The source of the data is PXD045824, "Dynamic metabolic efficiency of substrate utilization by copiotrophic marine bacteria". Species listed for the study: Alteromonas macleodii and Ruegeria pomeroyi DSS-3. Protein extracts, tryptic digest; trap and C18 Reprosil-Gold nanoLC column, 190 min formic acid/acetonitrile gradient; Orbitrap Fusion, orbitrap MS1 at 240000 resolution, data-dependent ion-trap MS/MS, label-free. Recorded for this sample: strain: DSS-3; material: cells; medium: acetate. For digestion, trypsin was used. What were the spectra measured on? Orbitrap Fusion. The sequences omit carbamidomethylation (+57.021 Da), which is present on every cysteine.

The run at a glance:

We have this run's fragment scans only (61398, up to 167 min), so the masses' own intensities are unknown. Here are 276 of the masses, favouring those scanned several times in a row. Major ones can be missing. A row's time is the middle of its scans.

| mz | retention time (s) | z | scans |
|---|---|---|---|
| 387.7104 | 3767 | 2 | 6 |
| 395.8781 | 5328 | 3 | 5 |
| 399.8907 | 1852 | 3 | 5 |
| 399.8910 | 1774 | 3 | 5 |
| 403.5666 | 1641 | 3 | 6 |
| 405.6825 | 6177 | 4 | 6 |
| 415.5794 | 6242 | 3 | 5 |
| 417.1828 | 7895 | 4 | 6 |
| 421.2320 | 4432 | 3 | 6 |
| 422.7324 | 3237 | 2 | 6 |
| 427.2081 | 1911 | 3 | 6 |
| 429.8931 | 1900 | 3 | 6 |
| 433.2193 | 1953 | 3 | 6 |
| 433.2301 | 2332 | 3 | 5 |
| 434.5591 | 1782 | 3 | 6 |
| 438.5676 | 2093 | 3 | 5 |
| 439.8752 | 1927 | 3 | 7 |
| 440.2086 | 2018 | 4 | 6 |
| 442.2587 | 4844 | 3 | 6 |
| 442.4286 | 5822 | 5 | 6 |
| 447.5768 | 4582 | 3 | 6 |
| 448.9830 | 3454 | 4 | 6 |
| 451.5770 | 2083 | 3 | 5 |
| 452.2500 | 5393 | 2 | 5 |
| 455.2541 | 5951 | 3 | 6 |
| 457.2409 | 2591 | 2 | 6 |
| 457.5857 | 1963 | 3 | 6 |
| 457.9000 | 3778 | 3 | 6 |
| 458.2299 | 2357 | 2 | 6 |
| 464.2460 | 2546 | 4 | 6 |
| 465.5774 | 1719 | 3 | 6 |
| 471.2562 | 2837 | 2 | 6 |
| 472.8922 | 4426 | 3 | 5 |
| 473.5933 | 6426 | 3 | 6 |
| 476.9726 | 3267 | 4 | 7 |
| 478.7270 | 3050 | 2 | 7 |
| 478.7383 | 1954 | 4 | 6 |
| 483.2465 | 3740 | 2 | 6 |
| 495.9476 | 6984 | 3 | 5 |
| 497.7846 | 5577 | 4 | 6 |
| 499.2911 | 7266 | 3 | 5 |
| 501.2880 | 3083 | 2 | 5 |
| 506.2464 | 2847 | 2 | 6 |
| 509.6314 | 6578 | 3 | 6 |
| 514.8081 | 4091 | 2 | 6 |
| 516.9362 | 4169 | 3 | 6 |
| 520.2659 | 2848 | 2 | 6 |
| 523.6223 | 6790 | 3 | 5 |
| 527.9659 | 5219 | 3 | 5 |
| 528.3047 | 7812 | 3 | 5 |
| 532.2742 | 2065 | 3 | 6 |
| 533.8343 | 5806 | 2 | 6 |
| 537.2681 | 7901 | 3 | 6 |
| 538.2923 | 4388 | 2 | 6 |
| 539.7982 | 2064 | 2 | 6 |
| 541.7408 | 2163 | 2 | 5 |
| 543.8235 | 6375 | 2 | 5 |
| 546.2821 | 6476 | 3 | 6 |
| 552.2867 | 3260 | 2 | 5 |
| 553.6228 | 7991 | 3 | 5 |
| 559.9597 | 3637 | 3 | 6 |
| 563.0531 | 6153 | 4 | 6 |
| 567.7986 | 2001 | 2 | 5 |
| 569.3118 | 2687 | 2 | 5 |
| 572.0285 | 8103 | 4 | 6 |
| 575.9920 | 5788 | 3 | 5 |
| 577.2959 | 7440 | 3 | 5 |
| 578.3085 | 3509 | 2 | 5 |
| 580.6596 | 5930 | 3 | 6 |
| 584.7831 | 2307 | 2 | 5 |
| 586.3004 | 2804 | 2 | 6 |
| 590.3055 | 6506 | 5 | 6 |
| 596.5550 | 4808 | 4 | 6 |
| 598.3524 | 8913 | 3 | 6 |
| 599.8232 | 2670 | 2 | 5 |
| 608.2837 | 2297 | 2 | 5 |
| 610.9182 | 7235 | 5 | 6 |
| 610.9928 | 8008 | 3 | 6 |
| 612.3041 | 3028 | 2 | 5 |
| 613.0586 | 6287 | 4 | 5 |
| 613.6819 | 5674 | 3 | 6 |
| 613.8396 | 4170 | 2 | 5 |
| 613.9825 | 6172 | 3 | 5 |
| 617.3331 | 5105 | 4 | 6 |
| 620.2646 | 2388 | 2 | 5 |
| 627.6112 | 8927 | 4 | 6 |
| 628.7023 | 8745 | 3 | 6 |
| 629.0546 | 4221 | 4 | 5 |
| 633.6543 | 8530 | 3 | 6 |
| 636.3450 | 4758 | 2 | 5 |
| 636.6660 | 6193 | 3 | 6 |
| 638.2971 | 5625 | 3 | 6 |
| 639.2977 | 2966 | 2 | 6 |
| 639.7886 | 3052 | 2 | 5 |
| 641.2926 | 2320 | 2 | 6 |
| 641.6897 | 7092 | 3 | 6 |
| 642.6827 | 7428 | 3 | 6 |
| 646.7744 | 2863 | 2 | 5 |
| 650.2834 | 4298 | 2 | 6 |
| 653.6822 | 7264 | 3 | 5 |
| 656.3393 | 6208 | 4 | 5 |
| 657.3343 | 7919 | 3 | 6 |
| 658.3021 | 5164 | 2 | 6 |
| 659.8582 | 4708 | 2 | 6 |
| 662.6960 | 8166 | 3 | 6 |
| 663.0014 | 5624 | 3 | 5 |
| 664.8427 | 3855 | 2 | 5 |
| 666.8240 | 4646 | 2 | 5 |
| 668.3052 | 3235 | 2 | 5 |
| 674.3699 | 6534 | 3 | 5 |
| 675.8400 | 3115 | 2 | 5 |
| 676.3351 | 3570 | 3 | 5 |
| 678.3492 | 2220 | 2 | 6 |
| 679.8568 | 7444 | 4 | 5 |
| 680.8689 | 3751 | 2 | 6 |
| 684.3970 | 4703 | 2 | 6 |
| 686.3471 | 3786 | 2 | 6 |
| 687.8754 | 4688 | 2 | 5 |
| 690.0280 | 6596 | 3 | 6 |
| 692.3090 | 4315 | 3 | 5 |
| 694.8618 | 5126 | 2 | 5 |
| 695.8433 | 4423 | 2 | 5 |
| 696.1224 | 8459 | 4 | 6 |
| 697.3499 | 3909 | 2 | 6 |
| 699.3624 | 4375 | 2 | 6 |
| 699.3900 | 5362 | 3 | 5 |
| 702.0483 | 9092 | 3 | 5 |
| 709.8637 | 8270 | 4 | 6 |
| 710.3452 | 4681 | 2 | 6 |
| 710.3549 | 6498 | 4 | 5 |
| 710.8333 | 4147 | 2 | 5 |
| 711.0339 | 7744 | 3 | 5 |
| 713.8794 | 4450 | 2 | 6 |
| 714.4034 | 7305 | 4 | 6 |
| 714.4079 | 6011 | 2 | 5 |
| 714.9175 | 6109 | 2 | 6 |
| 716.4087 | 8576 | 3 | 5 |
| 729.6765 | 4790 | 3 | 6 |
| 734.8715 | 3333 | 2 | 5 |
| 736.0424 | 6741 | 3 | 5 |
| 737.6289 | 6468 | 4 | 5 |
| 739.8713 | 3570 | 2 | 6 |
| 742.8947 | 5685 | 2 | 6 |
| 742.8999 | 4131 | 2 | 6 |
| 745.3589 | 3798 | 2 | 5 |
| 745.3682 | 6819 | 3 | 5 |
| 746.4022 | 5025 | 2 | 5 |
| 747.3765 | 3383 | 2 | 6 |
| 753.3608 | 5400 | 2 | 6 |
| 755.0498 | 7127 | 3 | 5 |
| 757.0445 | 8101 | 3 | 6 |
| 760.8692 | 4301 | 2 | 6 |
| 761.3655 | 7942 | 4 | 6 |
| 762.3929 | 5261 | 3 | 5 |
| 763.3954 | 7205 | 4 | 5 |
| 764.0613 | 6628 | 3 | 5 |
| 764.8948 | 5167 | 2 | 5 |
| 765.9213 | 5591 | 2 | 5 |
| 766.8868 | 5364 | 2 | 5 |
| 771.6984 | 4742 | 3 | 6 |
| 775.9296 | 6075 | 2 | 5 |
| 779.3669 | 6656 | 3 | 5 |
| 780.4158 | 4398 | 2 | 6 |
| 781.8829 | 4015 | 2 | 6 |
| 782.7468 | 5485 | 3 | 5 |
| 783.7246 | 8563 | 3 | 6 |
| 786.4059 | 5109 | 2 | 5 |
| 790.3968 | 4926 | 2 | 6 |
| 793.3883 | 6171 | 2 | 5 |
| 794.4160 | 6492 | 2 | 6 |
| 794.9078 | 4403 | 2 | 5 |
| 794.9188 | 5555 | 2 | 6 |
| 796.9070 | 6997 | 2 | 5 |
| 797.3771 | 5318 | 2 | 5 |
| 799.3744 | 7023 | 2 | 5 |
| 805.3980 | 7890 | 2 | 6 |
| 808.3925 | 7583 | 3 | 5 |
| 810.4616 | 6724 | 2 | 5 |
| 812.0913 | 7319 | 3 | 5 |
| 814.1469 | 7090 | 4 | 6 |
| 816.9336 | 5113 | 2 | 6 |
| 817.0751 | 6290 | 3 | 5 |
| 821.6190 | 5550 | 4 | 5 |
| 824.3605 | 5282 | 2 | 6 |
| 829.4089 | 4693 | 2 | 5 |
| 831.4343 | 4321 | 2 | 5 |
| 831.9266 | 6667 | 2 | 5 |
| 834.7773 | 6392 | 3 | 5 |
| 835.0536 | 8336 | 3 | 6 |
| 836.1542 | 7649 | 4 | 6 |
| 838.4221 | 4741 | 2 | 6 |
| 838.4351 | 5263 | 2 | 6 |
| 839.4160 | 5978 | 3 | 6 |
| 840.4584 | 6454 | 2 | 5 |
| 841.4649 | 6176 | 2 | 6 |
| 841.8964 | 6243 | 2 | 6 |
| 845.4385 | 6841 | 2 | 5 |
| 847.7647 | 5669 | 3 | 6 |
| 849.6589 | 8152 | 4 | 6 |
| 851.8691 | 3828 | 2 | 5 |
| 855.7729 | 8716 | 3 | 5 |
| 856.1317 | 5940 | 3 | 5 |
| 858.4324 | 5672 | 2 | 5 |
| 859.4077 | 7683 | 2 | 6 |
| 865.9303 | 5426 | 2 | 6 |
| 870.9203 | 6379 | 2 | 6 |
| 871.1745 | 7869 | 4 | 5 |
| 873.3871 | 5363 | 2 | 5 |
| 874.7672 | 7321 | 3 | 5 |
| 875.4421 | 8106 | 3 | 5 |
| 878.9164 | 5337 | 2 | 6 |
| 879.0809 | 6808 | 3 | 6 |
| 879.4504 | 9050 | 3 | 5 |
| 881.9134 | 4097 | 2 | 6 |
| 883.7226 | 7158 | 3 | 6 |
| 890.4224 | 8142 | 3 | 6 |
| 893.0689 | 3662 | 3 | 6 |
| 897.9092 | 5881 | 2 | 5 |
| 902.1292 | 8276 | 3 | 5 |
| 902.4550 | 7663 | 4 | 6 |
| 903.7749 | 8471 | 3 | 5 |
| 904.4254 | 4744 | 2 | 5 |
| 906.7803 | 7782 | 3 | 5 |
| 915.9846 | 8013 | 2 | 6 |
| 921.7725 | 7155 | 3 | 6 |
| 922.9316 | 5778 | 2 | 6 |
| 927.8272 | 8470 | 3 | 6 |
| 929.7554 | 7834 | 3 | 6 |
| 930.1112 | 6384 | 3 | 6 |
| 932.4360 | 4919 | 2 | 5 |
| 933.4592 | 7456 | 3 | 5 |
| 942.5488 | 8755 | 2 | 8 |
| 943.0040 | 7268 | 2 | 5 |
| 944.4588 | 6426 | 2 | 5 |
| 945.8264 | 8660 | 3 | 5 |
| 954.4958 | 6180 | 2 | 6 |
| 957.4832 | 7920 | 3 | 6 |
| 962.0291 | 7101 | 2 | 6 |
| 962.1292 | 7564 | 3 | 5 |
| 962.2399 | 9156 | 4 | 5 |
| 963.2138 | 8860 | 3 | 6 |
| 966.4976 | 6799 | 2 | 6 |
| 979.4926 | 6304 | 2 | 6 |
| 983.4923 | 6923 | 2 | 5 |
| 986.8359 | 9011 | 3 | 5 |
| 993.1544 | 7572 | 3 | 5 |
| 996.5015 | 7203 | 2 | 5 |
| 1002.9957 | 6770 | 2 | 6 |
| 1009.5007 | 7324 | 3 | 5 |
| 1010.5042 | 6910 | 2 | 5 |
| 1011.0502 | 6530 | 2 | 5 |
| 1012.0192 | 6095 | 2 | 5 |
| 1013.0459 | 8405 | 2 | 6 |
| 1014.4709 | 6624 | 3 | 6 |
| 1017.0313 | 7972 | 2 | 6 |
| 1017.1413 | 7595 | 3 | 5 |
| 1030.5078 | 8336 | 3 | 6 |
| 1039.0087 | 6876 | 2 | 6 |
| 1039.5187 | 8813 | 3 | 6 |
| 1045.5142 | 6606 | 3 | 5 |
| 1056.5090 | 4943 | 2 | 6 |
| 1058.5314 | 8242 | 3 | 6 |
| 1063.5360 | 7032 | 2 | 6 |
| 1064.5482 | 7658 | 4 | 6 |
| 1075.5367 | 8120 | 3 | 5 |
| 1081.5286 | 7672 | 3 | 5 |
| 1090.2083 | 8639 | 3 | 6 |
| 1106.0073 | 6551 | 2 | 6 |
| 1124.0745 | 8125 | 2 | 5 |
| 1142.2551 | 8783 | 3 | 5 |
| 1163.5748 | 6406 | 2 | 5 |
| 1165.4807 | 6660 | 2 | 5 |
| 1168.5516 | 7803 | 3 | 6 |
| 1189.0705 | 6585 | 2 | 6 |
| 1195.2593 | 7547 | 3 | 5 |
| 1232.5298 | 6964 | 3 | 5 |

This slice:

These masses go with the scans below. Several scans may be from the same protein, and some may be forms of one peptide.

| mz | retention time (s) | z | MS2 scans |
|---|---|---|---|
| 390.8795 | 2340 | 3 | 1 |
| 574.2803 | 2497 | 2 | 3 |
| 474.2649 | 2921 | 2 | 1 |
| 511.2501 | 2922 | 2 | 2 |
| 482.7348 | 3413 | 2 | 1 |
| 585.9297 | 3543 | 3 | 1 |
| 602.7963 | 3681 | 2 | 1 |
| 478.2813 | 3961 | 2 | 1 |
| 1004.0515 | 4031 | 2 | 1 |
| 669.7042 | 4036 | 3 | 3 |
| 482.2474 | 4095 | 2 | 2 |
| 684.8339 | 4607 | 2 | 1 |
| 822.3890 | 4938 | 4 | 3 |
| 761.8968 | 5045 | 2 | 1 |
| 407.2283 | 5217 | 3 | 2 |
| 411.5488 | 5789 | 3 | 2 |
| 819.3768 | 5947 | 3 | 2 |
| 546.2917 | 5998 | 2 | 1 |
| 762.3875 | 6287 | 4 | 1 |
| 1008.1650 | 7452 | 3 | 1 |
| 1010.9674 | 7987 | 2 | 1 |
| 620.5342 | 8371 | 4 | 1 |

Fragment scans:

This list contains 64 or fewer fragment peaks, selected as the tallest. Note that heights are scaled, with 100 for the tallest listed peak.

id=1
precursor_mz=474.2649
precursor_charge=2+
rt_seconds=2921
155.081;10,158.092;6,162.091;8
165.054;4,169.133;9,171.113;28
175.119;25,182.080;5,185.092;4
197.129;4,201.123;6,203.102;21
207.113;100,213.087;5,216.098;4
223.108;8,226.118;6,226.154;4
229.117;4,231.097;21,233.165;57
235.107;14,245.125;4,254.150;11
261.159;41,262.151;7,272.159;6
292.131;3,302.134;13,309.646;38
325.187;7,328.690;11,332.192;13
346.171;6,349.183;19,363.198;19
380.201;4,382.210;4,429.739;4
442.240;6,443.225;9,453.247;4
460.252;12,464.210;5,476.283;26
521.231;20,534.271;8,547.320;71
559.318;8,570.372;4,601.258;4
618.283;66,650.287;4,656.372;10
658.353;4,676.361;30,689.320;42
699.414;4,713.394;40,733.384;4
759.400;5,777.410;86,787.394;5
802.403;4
Proposed peptides:
  AVTEALTSR (0.90)
Peaks accounted for: y1 175.119 | y2 262.151 | y3 363.198 | y4 476.283 | y5 547.320 | y6 676.361 | y7 777.410 | b2 171.113 | b3 272.159 | y1-NH3 158.092 | y2-NH3 245.125 | y3-NH3 346.171 | y6-H2O 658.353 | y7-H2O 759.400 | y7-H2O^2+ 380.201 | y8-H2O^2+ 429.739 | b3-H2O 254.150 | int. TEA 302.134
Probable second peptide in the scan: SFGPVQANK/2 at m/z 474.25, with b2 235.107 | b3 292.131 | y3 332.192 | y4 460.252 | y5 559.318 | y6 656.372 | y7 713.394

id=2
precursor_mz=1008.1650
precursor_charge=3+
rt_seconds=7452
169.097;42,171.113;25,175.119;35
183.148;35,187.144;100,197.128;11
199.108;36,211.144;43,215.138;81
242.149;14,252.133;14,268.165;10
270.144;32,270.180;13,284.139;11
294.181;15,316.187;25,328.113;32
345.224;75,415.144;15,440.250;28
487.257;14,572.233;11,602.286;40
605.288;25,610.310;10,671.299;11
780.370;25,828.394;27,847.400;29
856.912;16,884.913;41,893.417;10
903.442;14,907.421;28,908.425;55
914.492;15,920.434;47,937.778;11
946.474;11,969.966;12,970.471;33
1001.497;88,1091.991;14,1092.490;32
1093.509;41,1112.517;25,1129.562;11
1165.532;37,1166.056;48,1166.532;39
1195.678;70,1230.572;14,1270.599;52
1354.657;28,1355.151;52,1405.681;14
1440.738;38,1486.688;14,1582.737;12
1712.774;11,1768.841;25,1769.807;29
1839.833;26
Proposed peptides: no confident match
Part of the spectrum fits: TLTPAPLFEDVAGGPAGGAAHWMQTSDGLR/3 at m/z 1008.49, with y1 175.119 | b2 215.138 | b3 316.187 | y3 345.224 | y9 1093.509 | y10 1230.572 | y14 1486.688

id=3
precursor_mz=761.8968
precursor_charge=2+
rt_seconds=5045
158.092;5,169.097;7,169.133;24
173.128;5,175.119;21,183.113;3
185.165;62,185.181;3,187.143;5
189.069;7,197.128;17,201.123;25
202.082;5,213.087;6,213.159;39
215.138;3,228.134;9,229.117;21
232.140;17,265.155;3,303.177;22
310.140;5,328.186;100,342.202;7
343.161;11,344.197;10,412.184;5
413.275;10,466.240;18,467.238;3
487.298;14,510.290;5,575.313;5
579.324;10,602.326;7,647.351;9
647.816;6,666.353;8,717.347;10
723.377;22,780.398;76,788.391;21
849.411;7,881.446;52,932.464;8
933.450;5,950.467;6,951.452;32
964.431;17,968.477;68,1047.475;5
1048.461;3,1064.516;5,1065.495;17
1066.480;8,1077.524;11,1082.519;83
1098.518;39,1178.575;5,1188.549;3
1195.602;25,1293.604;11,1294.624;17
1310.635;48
Proposed peptides:
  VLDLNSTGGSLYAGR (0.99)
Peaks accounted for: y1 175.119 | y2 232.140 | y3 303.177 | y4 466.240 | y5 579.324 | y6 666.353 | y7 723.377 | y8 780.398 | y9 881.446 | y10 968.477 | y11 1082.519 | y12 1195.602 | y13 1310.635 | b2 213.159 | b3 328.186 | y1-NH3 158.092 | y10-H2O 950.467 | y10-NH3 951.452 | y11-H2O 1064.516 | y11-NH3 1065.495 | y12-NH3 1178.575 | y13-NH3 1293.604 | a2 185.165 | int. SL-CO 173.128 | int. SL-H2O 183.113 | int. SL 201.123 | int. NS 202.082 | int. LN 228.134 | int. LD 229.117 | int. LDL 342.202 | int. DLN 343.161
Probable second peptide in the scan: MGMQLDSDGPGFAAK/2 at m/z 762.84, with b2 189.069 | y7 647.351 | y9 849.411 | y10 964.431 | y11 1077.524

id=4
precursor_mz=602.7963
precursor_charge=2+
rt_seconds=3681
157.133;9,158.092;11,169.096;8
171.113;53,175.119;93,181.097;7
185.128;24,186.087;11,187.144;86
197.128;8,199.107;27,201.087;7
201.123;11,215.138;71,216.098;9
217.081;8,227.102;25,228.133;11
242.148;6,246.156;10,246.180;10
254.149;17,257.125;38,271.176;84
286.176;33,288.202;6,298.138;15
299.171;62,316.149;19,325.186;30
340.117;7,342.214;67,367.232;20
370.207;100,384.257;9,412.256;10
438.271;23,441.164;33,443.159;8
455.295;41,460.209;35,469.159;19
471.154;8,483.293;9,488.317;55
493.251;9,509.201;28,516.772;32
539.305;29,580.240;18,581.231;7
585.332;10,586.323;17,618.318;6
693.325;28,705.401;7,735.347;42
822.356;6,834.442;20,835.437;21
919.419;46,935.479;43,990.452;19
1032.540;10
Proposed peptides:
  TLAPELASCDK (0.99)
Peaks accounted for: y4 509.201 | y5 580.240 | y6 693.325 | y7 822.356 | y8 919.419 | y8^2+ 460.209 | y9 990.452 | b2 215.138 | b3 286.176 | b2-H2O 197.128 | a2 187.144 | int. APE 298.138

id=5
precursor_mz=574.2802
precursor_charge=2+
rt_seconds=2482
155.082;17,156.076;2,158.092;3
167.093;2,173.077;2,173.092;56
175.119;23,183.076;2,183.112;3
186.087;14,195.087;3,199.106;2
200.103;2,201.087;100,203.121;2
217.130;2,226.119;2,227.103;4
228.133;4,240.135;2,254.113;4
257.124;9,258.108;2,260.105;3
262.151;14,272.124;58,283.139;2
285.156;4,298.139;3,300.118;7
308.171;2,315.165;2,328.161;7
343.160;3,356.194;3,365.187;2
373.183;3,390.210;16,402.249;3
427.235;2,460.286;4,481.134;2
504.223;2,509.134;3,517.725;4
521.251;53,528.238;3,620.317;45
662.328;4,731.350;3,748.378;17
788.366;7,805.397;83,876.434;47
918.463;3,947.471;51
Proposed peptides:
  AEAAGQVMQSR (0.99)
Peaks accounted for: y1 175.119 | y2 262.151 | y3 390.210 | y4 521.251 | y5 620.317 | y6 748.378 | y7 805.397 | y8 876.434 | y9 947.471 | b2 201.087 | b3 272.124 | b4 343.160 | b6 528.238 | y1-NH3 158.092 | y3-NH3 373.183 | y4-NH3 504.223 | y6-NH3 731.350 | y7-NH3 788.366 | b2-H2O 183.076 | b3-H2O 254.113 | a2 173.092 | a4 315.165 | int. GQ 186.087 | int. AAG 200.103 | int. QV 228.133 | int. AGQ 257.124 | int. MQ 260.105 | int. GQV 285.156 | int. AAGQ 328.161 | int. AGQV 356.194

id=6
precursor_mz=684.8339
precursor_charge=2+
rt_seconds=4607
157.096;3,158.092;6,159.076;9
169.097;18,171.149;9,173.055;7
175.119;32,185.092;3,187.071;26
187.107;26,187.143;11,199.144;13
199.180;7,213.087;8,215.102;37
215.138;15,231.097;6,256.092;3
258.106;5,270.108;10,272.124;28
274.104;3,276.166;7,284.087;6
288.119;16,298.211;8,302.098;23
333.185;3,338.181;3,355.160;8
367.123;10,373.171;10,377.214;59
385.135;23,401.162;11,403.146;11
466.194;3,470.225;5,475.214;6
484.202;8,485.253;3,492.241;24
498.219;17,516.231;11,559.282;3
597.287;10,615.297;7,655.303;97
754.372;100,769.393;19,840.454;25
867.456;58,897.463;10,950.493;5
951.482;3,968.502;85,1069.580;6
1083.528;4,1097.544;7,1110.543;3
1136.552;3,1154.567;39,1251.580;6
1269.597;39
Proposed peptides:
  VDGETLVYDTTR (0.99)
Peaks accounted for: y1 175.119 | y2 276.166 | y3 377.214 | y4 492.241 | y5 655.303 | y6 754.372 | y7 867.456 | y8 968.502 | y9 1097.544 | y10 1154.567 | y11 1269.597 | b2 215.102 | b3 272.124 | b4 401.162 | b6 615.297 | y1-NH3 158.092 | y4-NH3 475.214 | y8-H2O 950.493 | y8-NH3 951.482 | y10-H2O 1136.552 | y11-H2O 1251.580 | b5-H2O 484.202 | b6-H2O 597.287 | a2 187.107 | a4 373.171 | int. GE-CO 159.076 | int. DG 173.055 | int. GE 187.071 | int. TL-CO 187.143 | int. ET-H2O 213.087 | int. TL 215.138 | int. ET 231.097 | int. GET-H2O 270.108 | int. DGE-H2O 284.087 | int. GET 288.119 | int. DGE 302.098 | int. DGET 403.146

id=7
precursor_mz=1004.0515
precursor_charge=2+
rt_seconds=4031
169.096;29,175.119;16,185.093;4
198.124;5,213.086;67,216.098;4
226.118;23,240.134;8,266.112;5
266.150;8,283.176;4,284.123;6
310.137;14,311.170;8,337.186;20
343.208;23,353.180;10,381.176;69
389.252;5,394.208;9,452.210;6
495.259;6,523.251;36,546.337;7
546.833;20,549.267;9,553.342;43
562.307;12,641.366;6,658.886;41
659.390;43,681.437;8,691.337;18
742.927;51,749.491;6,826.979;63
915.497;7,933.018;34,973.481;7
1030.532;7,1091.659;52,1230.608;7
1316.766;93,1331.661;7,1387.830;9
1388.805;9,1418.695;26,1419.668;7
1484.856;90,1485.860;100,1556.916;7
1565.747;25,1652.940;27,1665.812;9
Proposed peptides:
  AAPDPAPAPQPAEIKPIPAR (0.99)
Peaks accounted for: y1 175.119 | y3 343.208 | y5 553.342 | y6 681.437 | y10 1091.659 | y10^2+ 546.337 | y12 1316.766 | y12^2+ 658.886 | y14 1484.856 | y14^2+ 742.927 | y16 1652.940 | y16^2+ 826.979 | y18^2+ 933.018 | b3 240.134 | b5 452.210 | b6 523.251 | b8 691.337 | a6 495.259 | int. AP 169.096 | int. PD-CO 185.093 | int. PQ-CO 198.124 | int. PD 213.086 | int. PQ 226.118 | int. PAP 266.150 | int. APD 284.123 | int. PDP 310.137 | int. PAPA 337.186 | int. APDP 381.176 | int. PAPQ 394.208 | int. PDPAPA 549.267 | y12^2+ 13C 659.390 | y14 13C 1485.860

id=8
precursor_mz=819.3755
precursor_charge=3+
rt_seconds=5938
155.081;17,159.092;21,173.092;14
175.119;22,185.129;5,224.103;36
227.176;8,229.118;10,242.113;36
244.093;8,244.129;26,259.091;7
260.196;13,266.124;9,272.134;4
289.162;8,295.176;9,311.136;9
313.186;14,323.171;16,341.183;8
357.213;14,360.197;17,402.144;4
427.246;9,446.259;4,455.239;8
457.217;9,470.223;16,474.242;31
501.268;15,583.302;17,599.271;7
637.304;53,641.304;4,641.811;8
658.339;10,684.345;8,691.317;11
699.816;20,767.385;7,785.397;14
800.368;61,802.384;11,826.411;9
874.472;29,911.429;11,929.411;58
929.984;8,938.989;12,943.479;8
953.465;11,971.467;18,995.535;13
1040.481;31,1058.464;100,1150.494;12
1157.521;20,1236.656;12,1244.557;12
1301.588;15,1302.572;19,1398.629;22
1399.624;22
Proposed peptides:
  IGFHQTTWSPGSVEEYYNANR (0.99)
Peaks accounted for: y1 175.119 | y2 289.162 | y3 360.197 | y4 474.242 | y5 637.304 | y6 800.368 | y7 929.411 | y8 1058.464 | y9 1157.521 | y10 1244.557 | y11 1301.588 | y12 1398.629 | y12^2+ 699.816 | b4 455.239 | b5 583.302 | b6 684.345 | b7 785.397 | b8 971.467 | y2-NH3 272.134 | y4-NH3 457.217 | b7-H2O 767.385 | b8-H2O 953.465 | b12-H2O^2+ 641.304 | a4 427.246 | a8 943.479 | int. PG 155.081 | int. SPG-H2O 224.103 | int. VE 229.118 | int. SPG 242.113 | int. GSV 244.129 | int. EE 259.091 | int. HQ 266.124 | int. PGSV 341.183 | int. PGSVE 470.223 | int. PGSVEE 599.271 | immonium W 159.092 | y12 13C 1399.624

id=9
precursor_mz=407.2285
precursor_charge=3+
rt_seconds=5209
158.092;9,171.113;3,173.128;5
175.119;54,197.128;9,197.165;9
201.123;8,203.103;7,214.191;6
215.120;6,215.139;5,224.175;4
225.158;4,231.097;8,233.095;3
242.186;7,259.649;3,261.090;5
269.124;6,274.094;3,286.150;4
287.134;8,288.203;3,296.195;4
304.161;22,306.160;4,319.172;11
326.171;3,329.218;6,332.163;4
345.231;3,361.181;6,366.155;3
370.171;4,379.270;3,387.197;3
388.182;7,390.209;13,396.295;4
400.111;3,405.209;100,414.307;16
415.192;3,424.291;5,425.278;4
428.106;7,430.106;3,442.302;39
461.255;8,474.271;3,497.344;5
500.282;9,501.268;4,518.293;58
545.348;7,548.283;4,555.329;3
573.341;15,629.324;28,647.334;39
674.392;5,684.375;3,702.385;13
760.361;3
Proposed peptides:
  KLSLMELTER (0.99)
Peaks accounted for: y1 175.119 | y2 304.161 | y3 405.209 | y4 518.293 | y4^2+ 259.649 | y5 647.334 | b2 242.186 | b3 329.218 | b4 442.302 | b5 573.341 | b6 702.385 | y1-NH3 158.092 | y2-H2O 286.150 | y2-NH3 287.134 | y3-H2O 387.197 | y3-NH3 388.182 | y4-H2O 500.282 | y4-NH3 501.268 | y5-H2O 629.324 | y6-H2O 760.361 | b2-H2O 224.175 | b2-NH3 225.158 | b4-H2O 424.291 | b4-NH3 425.278 | b5-H2O 555.329 | b6-H2O 684.375 | a2 214.191 | a4 414.307 | a5 545.348 | a6 674.392 | int. LS-CO 173.128 | int. LT-H2O 197.128 | int. LS 201.123 | int. TE-CO 203.103 | int. LT 215.139 | int. TE 231.097 | int. ME-CO 233.095 | int. ME 261.090 | int. SLM 332.163

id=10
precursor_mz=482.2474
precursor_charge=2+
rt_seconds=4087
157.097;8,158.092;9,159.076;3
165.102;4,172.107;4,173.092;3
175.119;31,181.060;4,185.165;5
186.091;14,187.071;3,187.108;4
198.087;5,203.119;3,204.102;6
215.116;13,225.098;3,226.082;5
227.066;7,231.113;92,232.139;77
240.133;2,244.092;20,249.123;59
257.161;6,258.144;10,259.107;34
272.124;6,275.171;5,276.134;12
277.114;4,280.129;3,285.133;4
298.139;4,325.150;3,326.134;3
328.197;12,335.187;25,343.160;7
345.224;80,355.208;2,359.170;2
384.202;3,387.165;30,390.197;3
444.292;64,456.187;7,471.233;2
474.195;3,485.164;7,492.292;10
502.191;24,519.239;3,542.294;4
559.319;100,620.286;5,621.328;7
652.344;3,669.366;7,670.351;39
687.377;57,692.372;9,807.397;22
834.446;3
Proposed peptides:
  GVDAEFAVR (0.95)
Peaks accounted for: y1 175.119 | y3 345.224 | y4 492.292 | y5 621.328 | y6 692.372 | y7 807.397 | b2 157.097 | b3 272.124 | b4 343.160 | y1-NH3 158.092 | y2-NH3 257.161 | y3-NH3 328.197 | b4-H2O 325.150
Probable second peptide in the scan: EFQDVIGR/2 at m/z 482.25, with y2 232.139 | y4 444.292 | y5 559.319 | y6 687.377 | y7 834.446

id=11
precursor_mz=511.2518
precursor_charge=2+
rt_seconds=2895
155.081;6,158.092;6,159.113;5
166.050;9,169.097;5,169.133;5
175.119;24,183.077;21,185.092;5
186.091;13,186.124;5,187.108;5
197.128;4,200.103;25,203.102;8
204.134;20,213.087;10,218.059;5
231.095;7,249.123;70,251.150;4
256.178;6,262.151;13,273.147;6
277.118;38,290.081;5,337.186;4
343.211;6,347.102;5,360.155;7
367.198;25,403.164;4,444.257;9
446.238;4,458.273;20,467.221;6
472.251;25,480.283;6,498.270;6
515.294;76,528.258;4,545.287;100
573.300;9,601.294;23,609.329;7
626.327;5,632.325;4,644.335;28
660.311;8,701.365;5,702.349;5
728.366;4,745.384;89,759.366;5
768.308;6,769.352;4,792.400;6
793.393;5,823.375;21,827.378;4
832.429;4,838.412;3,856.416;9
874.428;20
Proposed peptides:
  FETEGPVSR (0.99)
Peaks accounted for: y1 175.119 | y2 262.151 | y4 458.273 | y5 515.294 | y6 644.335 | y7 745.384 | y8 874.428 | b2 277.118 | y1-NH3 158.092 | y3-H2O 343.211 | y5-NH3 498.270 | y6-H2O 626.327 | y8-H2O 856.416 | b3-H2O 360.155 | a2 249.123 | int. GP 155.081 | int. VS-CO 159.113 | int. VS-H2O 169.097 | int. PV-CO 169.133 | int. VS 187.108 | int. PV 197.128

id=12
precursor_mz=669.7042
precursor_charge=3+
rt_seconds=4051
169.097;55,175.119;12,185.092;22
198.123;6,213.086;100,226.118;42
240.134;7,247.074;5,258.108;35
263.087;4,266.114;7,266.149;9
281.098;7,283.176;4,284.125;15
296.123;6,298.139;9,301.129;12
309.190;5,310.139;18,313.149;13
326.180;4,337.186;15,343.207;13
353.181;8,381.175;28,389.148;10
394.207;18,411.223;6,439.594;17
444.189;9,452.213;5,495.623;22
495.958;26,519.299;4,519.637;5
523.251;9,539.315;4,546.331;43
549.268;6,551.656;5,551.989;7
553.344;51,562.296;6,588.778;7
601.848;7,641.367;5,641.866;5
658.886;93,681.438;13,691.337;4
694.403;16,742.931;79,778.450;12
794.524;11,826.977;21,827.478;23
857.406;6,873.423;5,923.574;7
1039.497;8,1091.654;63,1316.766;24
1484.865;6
Same neutral mass as scan 7, at another charge and at about the same time. The peaks in common include that scan's y6, y10, y10^2+, y12, y12^2+, y14, y14^2+ and y16^2+.
Proposed peptides:
  AAPDPAPAPQPAEIKPIPAR (0.98)
Peaks accounted for: y1 175.119 | y3 343.207 | y5 553.344 | y6 681.438 | y7 794.524 | y10 1091.654 | y10^2+ 546.331 | y12 1316.766 | y12^2+ 658.886 | y13^2+ 694.403 | y14 1484.865 | y14^2+ 742.931 | y15^2+ 778.450 | y16^2+ 826.977 | b3 240.134 | b5 452.213 | b6 523.251 | b8 691.337 | y3-NH3 326.180 | y11-NH3^2+ 601.848 | int. AP 169.097 | int. PD-CO 185.092 | int. PQ-CO 198.123 | int. PD 213.086 | int. PQ 226.118 | int. PAP 266.149 | int. APD 284.125 | int. PAE 298.139 | int. PDP 310.139 | int. PAPA 337.186 | int. APDP 381.175 | int. PAPQ 394.207 | int. PAEI 411.223 | int. PAEIK 539.315 | int. PDPAPA 549.268 | int. PAPAPQ 562.296 | y16^2+ 13C 827.478

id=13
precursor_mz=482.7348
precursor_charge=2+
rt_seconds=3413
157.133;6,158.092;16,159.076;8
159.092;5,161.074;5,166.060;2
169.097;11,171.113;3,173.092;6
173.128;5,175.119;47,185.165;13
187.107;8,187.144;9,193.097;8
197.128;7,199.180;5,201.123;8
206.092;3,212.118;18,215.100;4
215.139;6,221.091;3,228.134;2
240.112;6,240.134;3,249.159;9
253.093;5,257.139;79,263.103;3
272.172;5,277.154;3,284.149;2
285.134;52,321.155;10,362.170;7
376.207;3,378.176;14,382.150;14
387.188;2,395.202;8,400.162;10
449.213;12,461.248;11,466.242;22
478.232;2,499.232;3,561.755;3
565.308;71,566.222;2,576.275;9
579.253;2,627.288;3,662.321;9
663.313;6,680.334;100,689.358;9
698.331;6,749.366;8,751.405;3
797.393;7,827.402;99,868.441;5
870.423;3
Proposed peptides:
  HFDVAGYR (0.99)
Peaks accounted for: y1 175.119 | y3 395.202 | y4 466.242 | y5 565.308 | y6 680.334 | y7 827.402 | b2 285.134 | b3 400.162 | b4 499.232 | b6 627.288 | y1-NH3 158.092 | y2-NH3 321.155 | y3-NH3 378.176 | y4-NH3 449.213 | y6-H2O 662.321 | y6-NH3 663.313 | b3-H2O 382.150 | a2 257.139 | int. VA 171.113 | int. DV-CO 187.107 | int. GY-CO 193.097 | int. DV 215.100 | int. GY 221.091 | int. VAG 228.134 | int. FD 263.103 | int. FDV 362.170

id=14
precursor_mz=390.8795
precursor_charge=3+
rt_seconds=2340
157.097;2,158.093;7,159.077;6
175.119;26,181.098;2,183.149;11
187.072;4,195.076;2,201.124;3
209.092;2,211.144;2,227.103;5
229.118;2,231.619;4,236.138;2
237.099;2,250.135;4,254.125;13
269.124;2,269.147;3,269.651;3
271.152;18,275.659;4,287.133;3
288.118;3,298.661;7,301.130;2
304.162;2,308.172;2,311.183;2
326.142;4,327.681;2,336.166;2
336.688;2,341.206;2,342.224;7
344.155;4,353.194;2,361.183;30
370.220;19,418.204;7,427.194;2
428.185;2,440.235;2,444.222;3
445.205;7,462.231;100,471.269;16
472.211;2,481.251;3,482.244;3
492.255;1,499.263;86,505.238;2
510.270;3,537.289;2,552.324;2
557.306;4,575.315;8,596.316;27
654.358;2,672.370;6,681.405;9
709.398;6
Proposed peptides:
  NRVEPITGER (0.99)
Peaks accounted for: y1 175.119 | y2 304.162 | y3 361.183 | y3^2+ 181.098 | y4 462.231 | y4^2+ 231.619 | y5 575.315 | y6 672.370 | y6^2+ 336.688 | b2 271.152 | b3 370.220 | b4 499.263 | b4^2+ 250.135 | b5 596.316 | b5^2+ 298.661 | b6 709.398 | y1-NH3 158.093 | y2-NH3 287.133 | y3-NH3 344.155 | y4-H2O 444.222 | y4-NH3 445.205 | y5-H2O 557.306 | y6-H2O 654.358 | y6-H2O^2+ 327.681 | b2-NH3 254.125 | b3-NH3 353.194 | b4-H2O 481.251 | a3 342.224 | a4 471.269 | a6 681.405 | int. TG 159.077 | int. PI-CO 183.149 | int. GE 187.072 | int. VE-CO 201.124 | int. EP-H2O 209.092 | int. PI 211.144 | int. EP 227.103 | int. VE 229.118 | int. TGE 288.118

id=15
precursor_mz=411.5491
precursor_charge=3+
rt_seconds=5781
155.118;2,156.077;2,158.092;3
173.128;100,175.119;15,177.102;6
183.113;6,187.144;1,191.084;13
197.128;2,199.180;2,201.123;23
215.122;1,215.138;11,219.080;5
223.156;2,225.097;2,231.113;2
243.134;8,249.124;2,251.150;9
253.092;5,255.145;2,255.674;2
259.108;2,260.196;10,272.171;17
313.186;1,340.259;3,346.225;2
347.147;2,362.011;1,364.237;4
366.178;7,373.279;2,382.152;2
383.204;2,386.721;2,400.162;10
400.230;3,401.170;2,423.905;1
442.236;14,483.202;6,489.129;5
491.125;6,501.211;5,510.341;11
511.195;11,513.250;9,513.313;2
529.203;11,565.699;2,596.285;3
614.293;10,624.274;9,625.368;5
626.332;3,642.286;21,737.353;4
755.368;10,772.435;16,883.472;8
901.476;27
Proposed peptides:
  MSIEFDHLIK (0.99)
Peaks accounted for: y2 260.196 | y3 373.279 | y3^2+ 187.144 | y4 510.341 | y4^2+ 255.674 | y5 625.368 | y5^2+ 313.186 | y6 772.435 | y6^2+ 386.721 | y7 901.476 | b2 219.080 | y7-H2O 883.472 | y7-H2O^2+ 442.236 | a2 191.084 | int. HLI 364.237 | int. DHL 366.178 | int. FDH 400.162 | int. EFDH 529.203

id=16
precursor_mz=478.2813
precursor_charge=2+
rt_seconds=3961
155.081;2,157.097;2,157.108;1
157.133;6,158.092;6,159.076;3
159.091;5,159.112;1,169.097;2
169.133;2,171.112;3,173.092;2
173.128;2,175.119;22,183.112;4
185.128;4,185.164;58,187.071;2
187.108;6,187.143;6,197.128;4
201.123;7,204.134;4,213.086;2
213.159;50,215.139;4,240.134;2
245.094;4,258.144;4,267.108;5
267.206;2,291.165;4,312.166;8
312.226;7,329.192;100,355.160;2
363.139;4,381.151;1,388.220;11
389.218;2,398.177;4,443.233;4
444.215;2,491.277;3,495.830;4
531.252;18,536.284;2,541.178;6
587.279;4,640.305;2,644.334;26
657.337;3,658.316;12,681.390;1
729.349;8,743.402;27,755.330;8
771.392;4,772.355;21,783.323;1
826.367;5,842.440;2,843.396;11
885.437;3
Proposed peptides:
  VLVLSDPGR (0.99)
Peaks accounted for: y1 175.119 | y3 329.192 | y4 444.215 | y5 531.252 | y6 644.334 | y7 743.402 | b2 213.159 | b3 312.226 | y1-H2O 157.108 | y1-NH3 158.092 | y3-NH3 312.166 | a2 185.164 | int. PG 155.081 | int. LS-CO 173.128 | int. LS-H2O 183.112 | int. LS 201.123 | int. DP 213.086

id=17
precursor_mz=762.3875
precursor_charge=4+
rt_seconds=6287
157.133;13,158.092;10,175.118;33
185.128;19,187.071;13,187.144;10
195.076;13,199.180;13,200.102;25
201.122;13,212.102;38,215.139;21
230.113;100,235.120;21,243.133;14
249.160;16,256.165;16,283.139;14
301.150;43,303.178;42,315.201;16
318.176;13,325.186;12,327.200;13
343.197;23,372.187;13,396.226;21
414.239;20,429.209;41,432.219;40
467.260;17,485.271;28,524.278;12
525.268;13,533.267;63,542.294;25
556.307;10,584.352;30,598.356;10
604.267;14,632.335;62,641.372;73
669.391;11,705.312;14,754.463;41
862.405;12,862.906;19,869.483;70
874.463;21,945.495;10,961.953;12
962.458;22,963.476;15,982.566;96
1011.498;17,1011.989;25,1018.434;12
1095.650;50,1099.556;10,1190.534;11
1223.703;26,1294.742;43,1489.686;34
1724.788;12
Proposed peptides:
  ASAIAALAGEGIVAQPHPACDTALEVTEGAR (0.99)
Peaks accounted for: y1 175.118 | y3 303.178 | y4 432.219 | y5 533.267 | y6 632.335 | y8 874.463 | y9 945.495 | y14 1489.686 | y16^2+ 862.405 | y18^2+ 961.953 | b3 230.113 | b4 343.197 | b6 485.271 | b7 598.356 | b8 669.391 | y1-NH3 158.092 | y7-H2O^2+ 372.187 | b3-H2O 212.102 | b4-H2O 325.186 | b5-H2O 396.226 | b6-H2O 467.260 | a4 315.201 | int. AI-CO 157.133 | int. AI 185.128 | int. GE 187.071 | int. AQ 200.102 | int. VT 201.122 | int. LE-CO 215.139 | int. PH 235.120 | int. LE 243.133 | int. AIA 256.165 | int. AIAA 327.200 | y16^2+ 13C 862.906 | y18^2+ 13C 962.458

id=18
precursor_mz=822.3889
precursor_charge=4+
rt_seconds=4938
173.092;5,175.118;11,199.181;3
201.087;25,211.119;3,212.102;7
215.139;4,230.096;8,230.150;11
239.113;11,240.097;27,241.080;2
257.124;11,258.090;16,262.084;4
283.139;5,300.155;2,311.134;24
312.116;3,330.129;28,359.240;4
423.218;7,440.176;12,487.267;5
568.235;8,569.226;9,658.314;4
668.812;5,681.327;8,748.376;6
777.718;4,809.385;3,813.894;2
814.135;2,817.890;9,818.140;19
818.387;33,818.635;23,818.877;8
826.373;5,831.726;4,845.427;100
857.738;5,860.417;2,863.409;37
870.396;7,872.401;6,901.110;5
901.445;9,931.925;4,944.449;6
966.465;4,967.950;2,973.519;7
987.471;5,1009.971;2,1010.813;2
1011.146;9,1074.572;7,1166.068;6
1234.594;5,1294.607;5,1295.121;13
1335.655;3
Proposed peptides:
  QQAEEIPCPFRPDTPNATCTKPGGVCSIR (0.90)
Peaks accounted for: y1 175.118 | y7 748.376 | y8 845.427 | y8^2+ 423.218 | y9 973.519 | y9^2+ 487.267 | y10 1074.572 | y11 1234.594 | y12 1335.655 | y15^2+ 809.385 | y21^2+ 1166.068 | y21^3+ 777.718 | y23^2+ 1294.607 | y23^3+ 863.409 | y24^3+ 901.110 | y27^3+ 1010.813 | b2 257.124 | b2-H2O 239.113 | b2-NH3 240.097 | b3-NH3 311.134 | b4-NH3 440.176 | b5-H2O 568.235 | b5-NH3 569.226 | b6-H2O 681.327 | b14-H2O^2+ 826.373 | b16-H2O^2+ 931.925 | b17-NH3^2+ 967.950 | precursor-H2O^4+ 817.890 | precursor-NH3^4+ 818.140 | int. AT 173.092 | int. AE 201.087 | int. PN 212.102 | int. PC-CO 230.096 | int. TK 230.150 | int. PC 258.090 | int. TC 262.084 | int. PNA 283.139 | int. AEE-H2O 312.116 | int. AEE 330.129 | int. PCPFR 658.314 | precursor-NH3^4+ 13C 818.387 | precursor-NH3^4+ 13C2 818.635 | y24^3+ 13C 901.445

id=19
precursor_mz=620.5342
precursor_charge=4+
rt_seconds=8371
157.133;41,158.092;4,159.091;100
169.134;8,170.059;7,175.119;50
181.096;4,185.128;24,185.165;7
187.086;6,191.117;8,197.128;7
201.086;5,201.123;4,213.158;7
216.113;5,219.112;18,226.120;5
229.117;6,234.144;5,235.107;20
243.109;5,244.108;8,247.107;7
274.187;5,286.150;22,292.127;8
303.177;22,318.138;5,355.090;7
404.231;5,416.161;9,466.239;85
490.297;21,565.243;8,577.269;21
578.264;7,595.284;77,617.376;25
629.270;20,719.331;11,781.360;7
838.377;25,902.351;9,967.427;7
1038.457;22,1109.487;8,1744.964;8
Proposed peptides: no confident match

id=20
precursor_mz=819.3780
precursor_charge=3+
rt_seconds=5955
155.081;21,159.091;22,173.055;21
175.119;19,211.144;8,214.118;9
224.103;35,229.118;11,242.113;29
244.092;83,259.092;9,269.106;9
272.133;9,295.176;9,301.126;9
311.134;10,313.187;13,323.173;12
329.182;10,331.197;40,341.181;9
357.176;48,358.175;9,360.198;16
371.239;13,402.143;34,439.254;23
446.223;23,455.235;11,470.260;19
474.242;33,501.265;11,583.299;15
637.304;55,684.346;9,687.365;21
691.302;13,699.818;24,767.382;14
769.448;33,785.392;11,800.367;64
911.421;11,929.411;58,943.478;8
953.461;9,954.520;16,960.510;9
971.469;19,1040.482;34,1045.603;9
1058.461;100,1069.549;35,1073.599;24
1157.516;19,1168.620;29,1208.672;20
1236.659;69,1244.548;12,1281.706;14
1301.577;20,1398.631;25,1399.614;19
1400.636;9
Same precursor as scan 8 and at about the same time. Recurring here: that scan's y6, y7, y8, y9, y10, y11, y12 and y12^2+.
Proposed peptides:
  IGFHQTTWSPGSVEEYYNANR (0.99)
Peaks accounted for: y1 175.119 | y3 360.198 | y4 474.242 | y5 637.304 | y6 800.367 | y7 929.411 | y8 1058.461 | y9 1157.516 | y10 1244.548 | y11 1301.577 | y12 1398.631 | y12^2+ 699.818 | b4 455.235 | b5 583.299 | b6 684.346 | b7 785.392 | b8 971.469 | y2-NH3 272.133 | y12-NH3^2+ 691.302 | b7-H2O 767.382 | b8-H2O 953.461 | b9-H2O 1040.482 | a8 943.478 | int. PG 155.081 | int. SPG-H2O 224.103 | int. VE 229.118 | int. SPG 242.113 | int. EE 259.092 | int. PGSV 341.181 | immonium W 159.091
Probable second peptide in the scan: DGALLVDGQPLIDPSK/2 at m/z 819.44, with b2 173.055 | b3 244.092 | y3 331.197 | b4 357.176 | y4 446.223 | b5 470.260 | y7 769.448 | y9 954.520 | y10 1069.549 | y11 1168.620 | y12 1281.706

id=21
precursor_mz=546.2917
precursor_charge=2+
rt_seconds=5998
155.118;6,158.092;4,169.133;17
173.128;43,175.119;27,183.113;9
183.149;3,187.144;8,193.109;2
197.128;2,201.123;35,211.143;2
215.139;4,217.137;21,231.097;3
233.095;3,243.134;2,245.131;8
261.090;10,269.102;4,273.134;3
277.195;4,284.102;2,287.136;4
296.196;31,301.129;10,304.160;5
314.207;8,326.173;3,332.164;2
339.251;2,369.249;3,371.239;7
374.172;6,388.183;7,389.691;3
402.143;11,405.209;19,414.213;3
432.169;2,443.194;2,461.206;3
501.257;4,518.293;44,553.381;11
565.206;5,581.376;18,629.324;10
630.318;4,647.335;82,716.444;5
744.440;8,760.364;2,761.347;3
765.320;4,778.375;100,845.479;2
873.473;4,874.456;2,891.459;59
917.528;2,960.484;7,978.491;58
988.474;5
Compared with scan 9, the neutral mass is about 128.09 Da lighter. Recurring here: scan 9's y1, y2, y3, y4 and y5. Shifted by that mass: scan 9's b3 to 201.123 (b2 here), b4 to 314.207 (b3 here).
Proposed peptides:
  LSLMELTER (0.99)
Peaks accounted for: y1 175.119 | y2 304.160 | y3 405.209 | y4 518.293 | y5 647.335 | y6 778.375 | y6^2+ 389.691 | y7 891.459 | y8 978.491 | b2 201.123 | b3 314.207 | y1-NH3 158.092 | y2-NH3 287.136 | y3-NH3 388.183 | y5-H2O 629.324 | y6-H2O 760.364 | y6-NH3 761.347 | y8-H2O 960.484 | b2-H2O 183.113 | b3-H2O 296.196 | a2 173.128 | int. LM-CO 217.137 | int. TE 231.097 | int. ME-CO 233.095 | int. EL 243.134 | int. LM 245.131 | int. ME 261.090 | int. SLM 332.164 | int. LME 374.172 | int. SLME 461.206
Probable second peptide in the scan: TLRPIYESLYHMD/3 at m/z 546.60, with b2 215.139 | b3 371.239 | y3 402.143 | y4 565.206 | b5 581.376 | b6 744.440 | y6 765.320

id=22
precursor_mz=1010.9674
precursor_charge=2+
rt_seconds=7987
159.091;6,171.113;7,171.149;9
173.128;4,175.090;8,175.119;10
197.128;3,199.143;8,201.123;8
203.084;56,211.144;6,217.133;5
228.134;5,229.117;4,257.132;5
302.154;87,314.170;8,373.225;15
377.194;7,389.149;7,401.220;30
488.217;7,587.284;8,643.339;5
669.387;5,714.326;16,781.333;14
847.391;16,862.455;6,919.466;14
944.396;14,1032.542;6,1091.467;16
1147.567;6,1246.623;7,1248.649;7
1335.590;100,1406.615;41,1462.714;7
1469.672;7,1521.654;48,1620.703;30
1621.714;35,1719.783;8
Proposed peptides:
  MAVVVDAPFFYSMGEMAR (0.99)
Peaks accounted for: y1 175.119 | y3 377.194 | y7 781.333 | y8 944.396 | y9 1091.467 | y11 1335.590 | y12 1406.615 | y13 1521.654 | y14 1620.703 | y15 1719.783 | b2 203.084 | b3 302.154 | b4 401.220 | a2 175.090 | a4 373.225 | int. AV 171.113 | int. VV-CO 171.149 | int. VV 199.143 | int. VVD 314.170 | int. GEMA 389.149 | y14 13C 1621.714

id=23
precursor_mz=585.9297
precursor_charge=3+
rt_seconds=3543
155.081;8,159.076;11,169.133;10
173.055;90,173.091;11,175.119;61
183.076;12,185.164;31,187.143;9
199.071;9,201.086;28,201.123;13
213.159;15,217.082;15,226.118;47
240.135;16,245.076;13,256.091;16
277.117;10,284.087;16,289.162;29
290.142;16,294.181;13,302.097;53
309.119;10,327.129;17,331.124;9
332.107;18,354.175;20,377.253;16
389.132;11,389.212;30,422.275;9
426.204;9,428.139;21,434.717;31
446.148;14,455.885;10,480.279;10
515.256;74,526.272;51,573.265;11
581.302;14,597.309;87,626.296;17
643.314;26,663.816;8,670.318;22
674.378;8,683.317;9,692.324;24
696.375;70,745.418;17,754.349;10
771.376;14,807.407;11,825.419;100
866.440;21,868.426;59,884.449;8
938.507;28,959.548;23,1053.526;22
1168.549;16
Proposed peptides:
  GDEAGGTDDIEVAHVDR (0.99)
Peaks accounted for: y1 175.119 | y2 290.142 | y3 389.212 | y4 526.272 | y5 597.309 | y6 696.375 | y7 825.419 | y8 938.507 | y9 1053.526 | y10 1168.549 | y12^2+ 663.816 | y13^2+ 692.324 | b2 173.055 | b3 302.097 | y7-H2O 807.407 | y11-H2O^2+ 626.296 | y13-H2O^2+ 683.317 | b3-H2O 284.087 | int. GT 159.076 | int. EA-CO 173.091 | int. EA-H2O 183.076 | int. TD-H2O 199.071 | int. EA 201.086 | int. TD 217.082 | int. DE 245.076 | int. GGTD 331.124 | int. TDD 332.107 | int. GTDD 389.132
Probable second peptide in the scan: EGFEKPPVPQQPENR/3 at m/z 584.63, with y2 289.162 | y4 515.256 | y5 643.314 | y6 771.376 | y7 868.426 | b8 884.449

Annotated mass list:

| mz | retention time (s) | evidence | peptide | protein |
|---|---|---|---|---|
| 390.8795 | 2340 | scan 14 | NRVEPITGER | Restriction endonuclease type II NotI domain-containing protein (Q5LUK6) |
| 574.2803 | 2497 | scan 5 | AEAAGQVMQSR | NOL1/NOP2/sun family protein (Q5LRT7) |
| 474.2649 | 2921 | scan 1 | AVTEALTSR | Restriction endonuclease type II NotI domain-containing protein (Q5LUK6) |
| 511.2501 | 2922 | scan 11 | FETEGPVSR | Acetamidase/formamidase family protein (Q5LSD4) |
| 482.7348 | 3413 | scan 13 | HFDVAGYR | Acetamidase/formamidase family protein (Q5LSD4) |
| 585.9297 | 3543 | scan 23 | GDEAGGTDDIEVAHVDR | ATP-dependent Clp protease proteolytic subunit (Q5LLK9) |
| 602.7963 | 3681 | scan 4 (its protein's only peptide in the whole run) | TLAPELASCDK | 3-methylmercaptopropionyl-CoA ligase (Q5LQG2) (rests on one peptide) |
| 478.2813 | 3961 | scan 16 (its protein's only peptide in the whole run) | VLVLSDPGR | gtdA-1 (rests on one peptide) |
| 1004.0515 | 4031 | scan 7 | AAPDPAPAPQPAEIKPIPAR | GcrA cell cycle regulator (Q5LUU6) |
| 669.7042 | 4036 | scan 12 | AAPDPAPAPQPAEIKPIPAR | GcrA cell cycle regulator (Q5LUU6) |
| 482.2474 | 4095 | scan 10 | GVDAEFAVR | ATP-dependent Clp protease proteolytic subunit (Q5LLK9) |
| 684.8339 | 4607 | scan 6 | VDGETLVYDTTR | ATP-dependent Clp protease proteolytic subunit (Q5LLK9) |
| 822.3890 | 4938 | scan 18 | QQAEEIPCPFRPDTPNATCTKPGGVCSIR | Restriction endonuclease type II NotI domain-containing protein (Q5LUK6) |
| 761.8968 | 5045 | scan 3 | VLDLNSTGGSLYAGR | ATP-dependent Clp protease proteolytic subunit (Q5LLK9) |
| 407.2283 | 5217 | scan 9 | KLSLMELTER | GcrA cell cycle regulator (Q5LUU6) |
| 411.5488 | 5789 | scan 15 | MSIEFDHLIK | Restriction endonuclease type II NotI domain-containing protein (Q5LUK6) |
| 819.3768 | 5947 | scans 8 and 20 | IGFHQTTWSPGSVEEYYNANR | ATP-dependent Clp protease proteolytic subunit (Q5LLK9) |
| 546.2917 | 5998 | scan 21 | LSLMELTER | GcrA cell cycle regulator (Q5LUU6) |
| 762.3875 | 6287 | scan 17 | ASAIAALAGEGIVAQPHPACDTALEVTEGAR | NOL1/NOP2/sun family protein (Q5LRT7) |
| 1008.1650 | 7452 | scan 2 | unassigned | - |
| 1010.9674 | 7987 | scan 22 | MAVVVDAPFFYSMGEMAR | Restriction endonuclease type II NotI domain-containing protein (Q5LUK6) |
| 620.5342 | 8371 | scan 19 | unassigned | - |

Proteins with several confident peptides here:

- Scans 1, 14, 15, 18 and 22: 5 peptides of Restriction endonuclease type II NotI domain-containing protein (SPO1048, Q5LUK6). These scans cover residues 52-60, 75-103, 110-119, 208-217 and 259-276 of its 341 residues.
- Scans 3, 6, 8, 10, 20 and 23: 5 peptides of ATP-dependent Clp protease proteolytic subunit (SPOA0013, Q5LLK9). These scans cover residues 32-60, 73-87, 128-148 and 182-190 of its 221 residues.
- Scans 5 and 17: 2 peptides of NOL1/NOP2/sun family protein (SPO2037, Q5LRT7). These scans cover residues 133-143 and 158-188 of its 391 residues.
- Scans 7, 9, 12 and 21: 3 peptides of GcrA cell cycle regulator (SPO0956, Q5LUU6). These scans cover residues 87-106 and 142-151 of its 198 residues.
- Scans 11 and 13: 2 peptides of Acetamidase/formamidase family protein (SPO1834, Q5LSD4). These scans cover residues 228-244 of its 312 residues.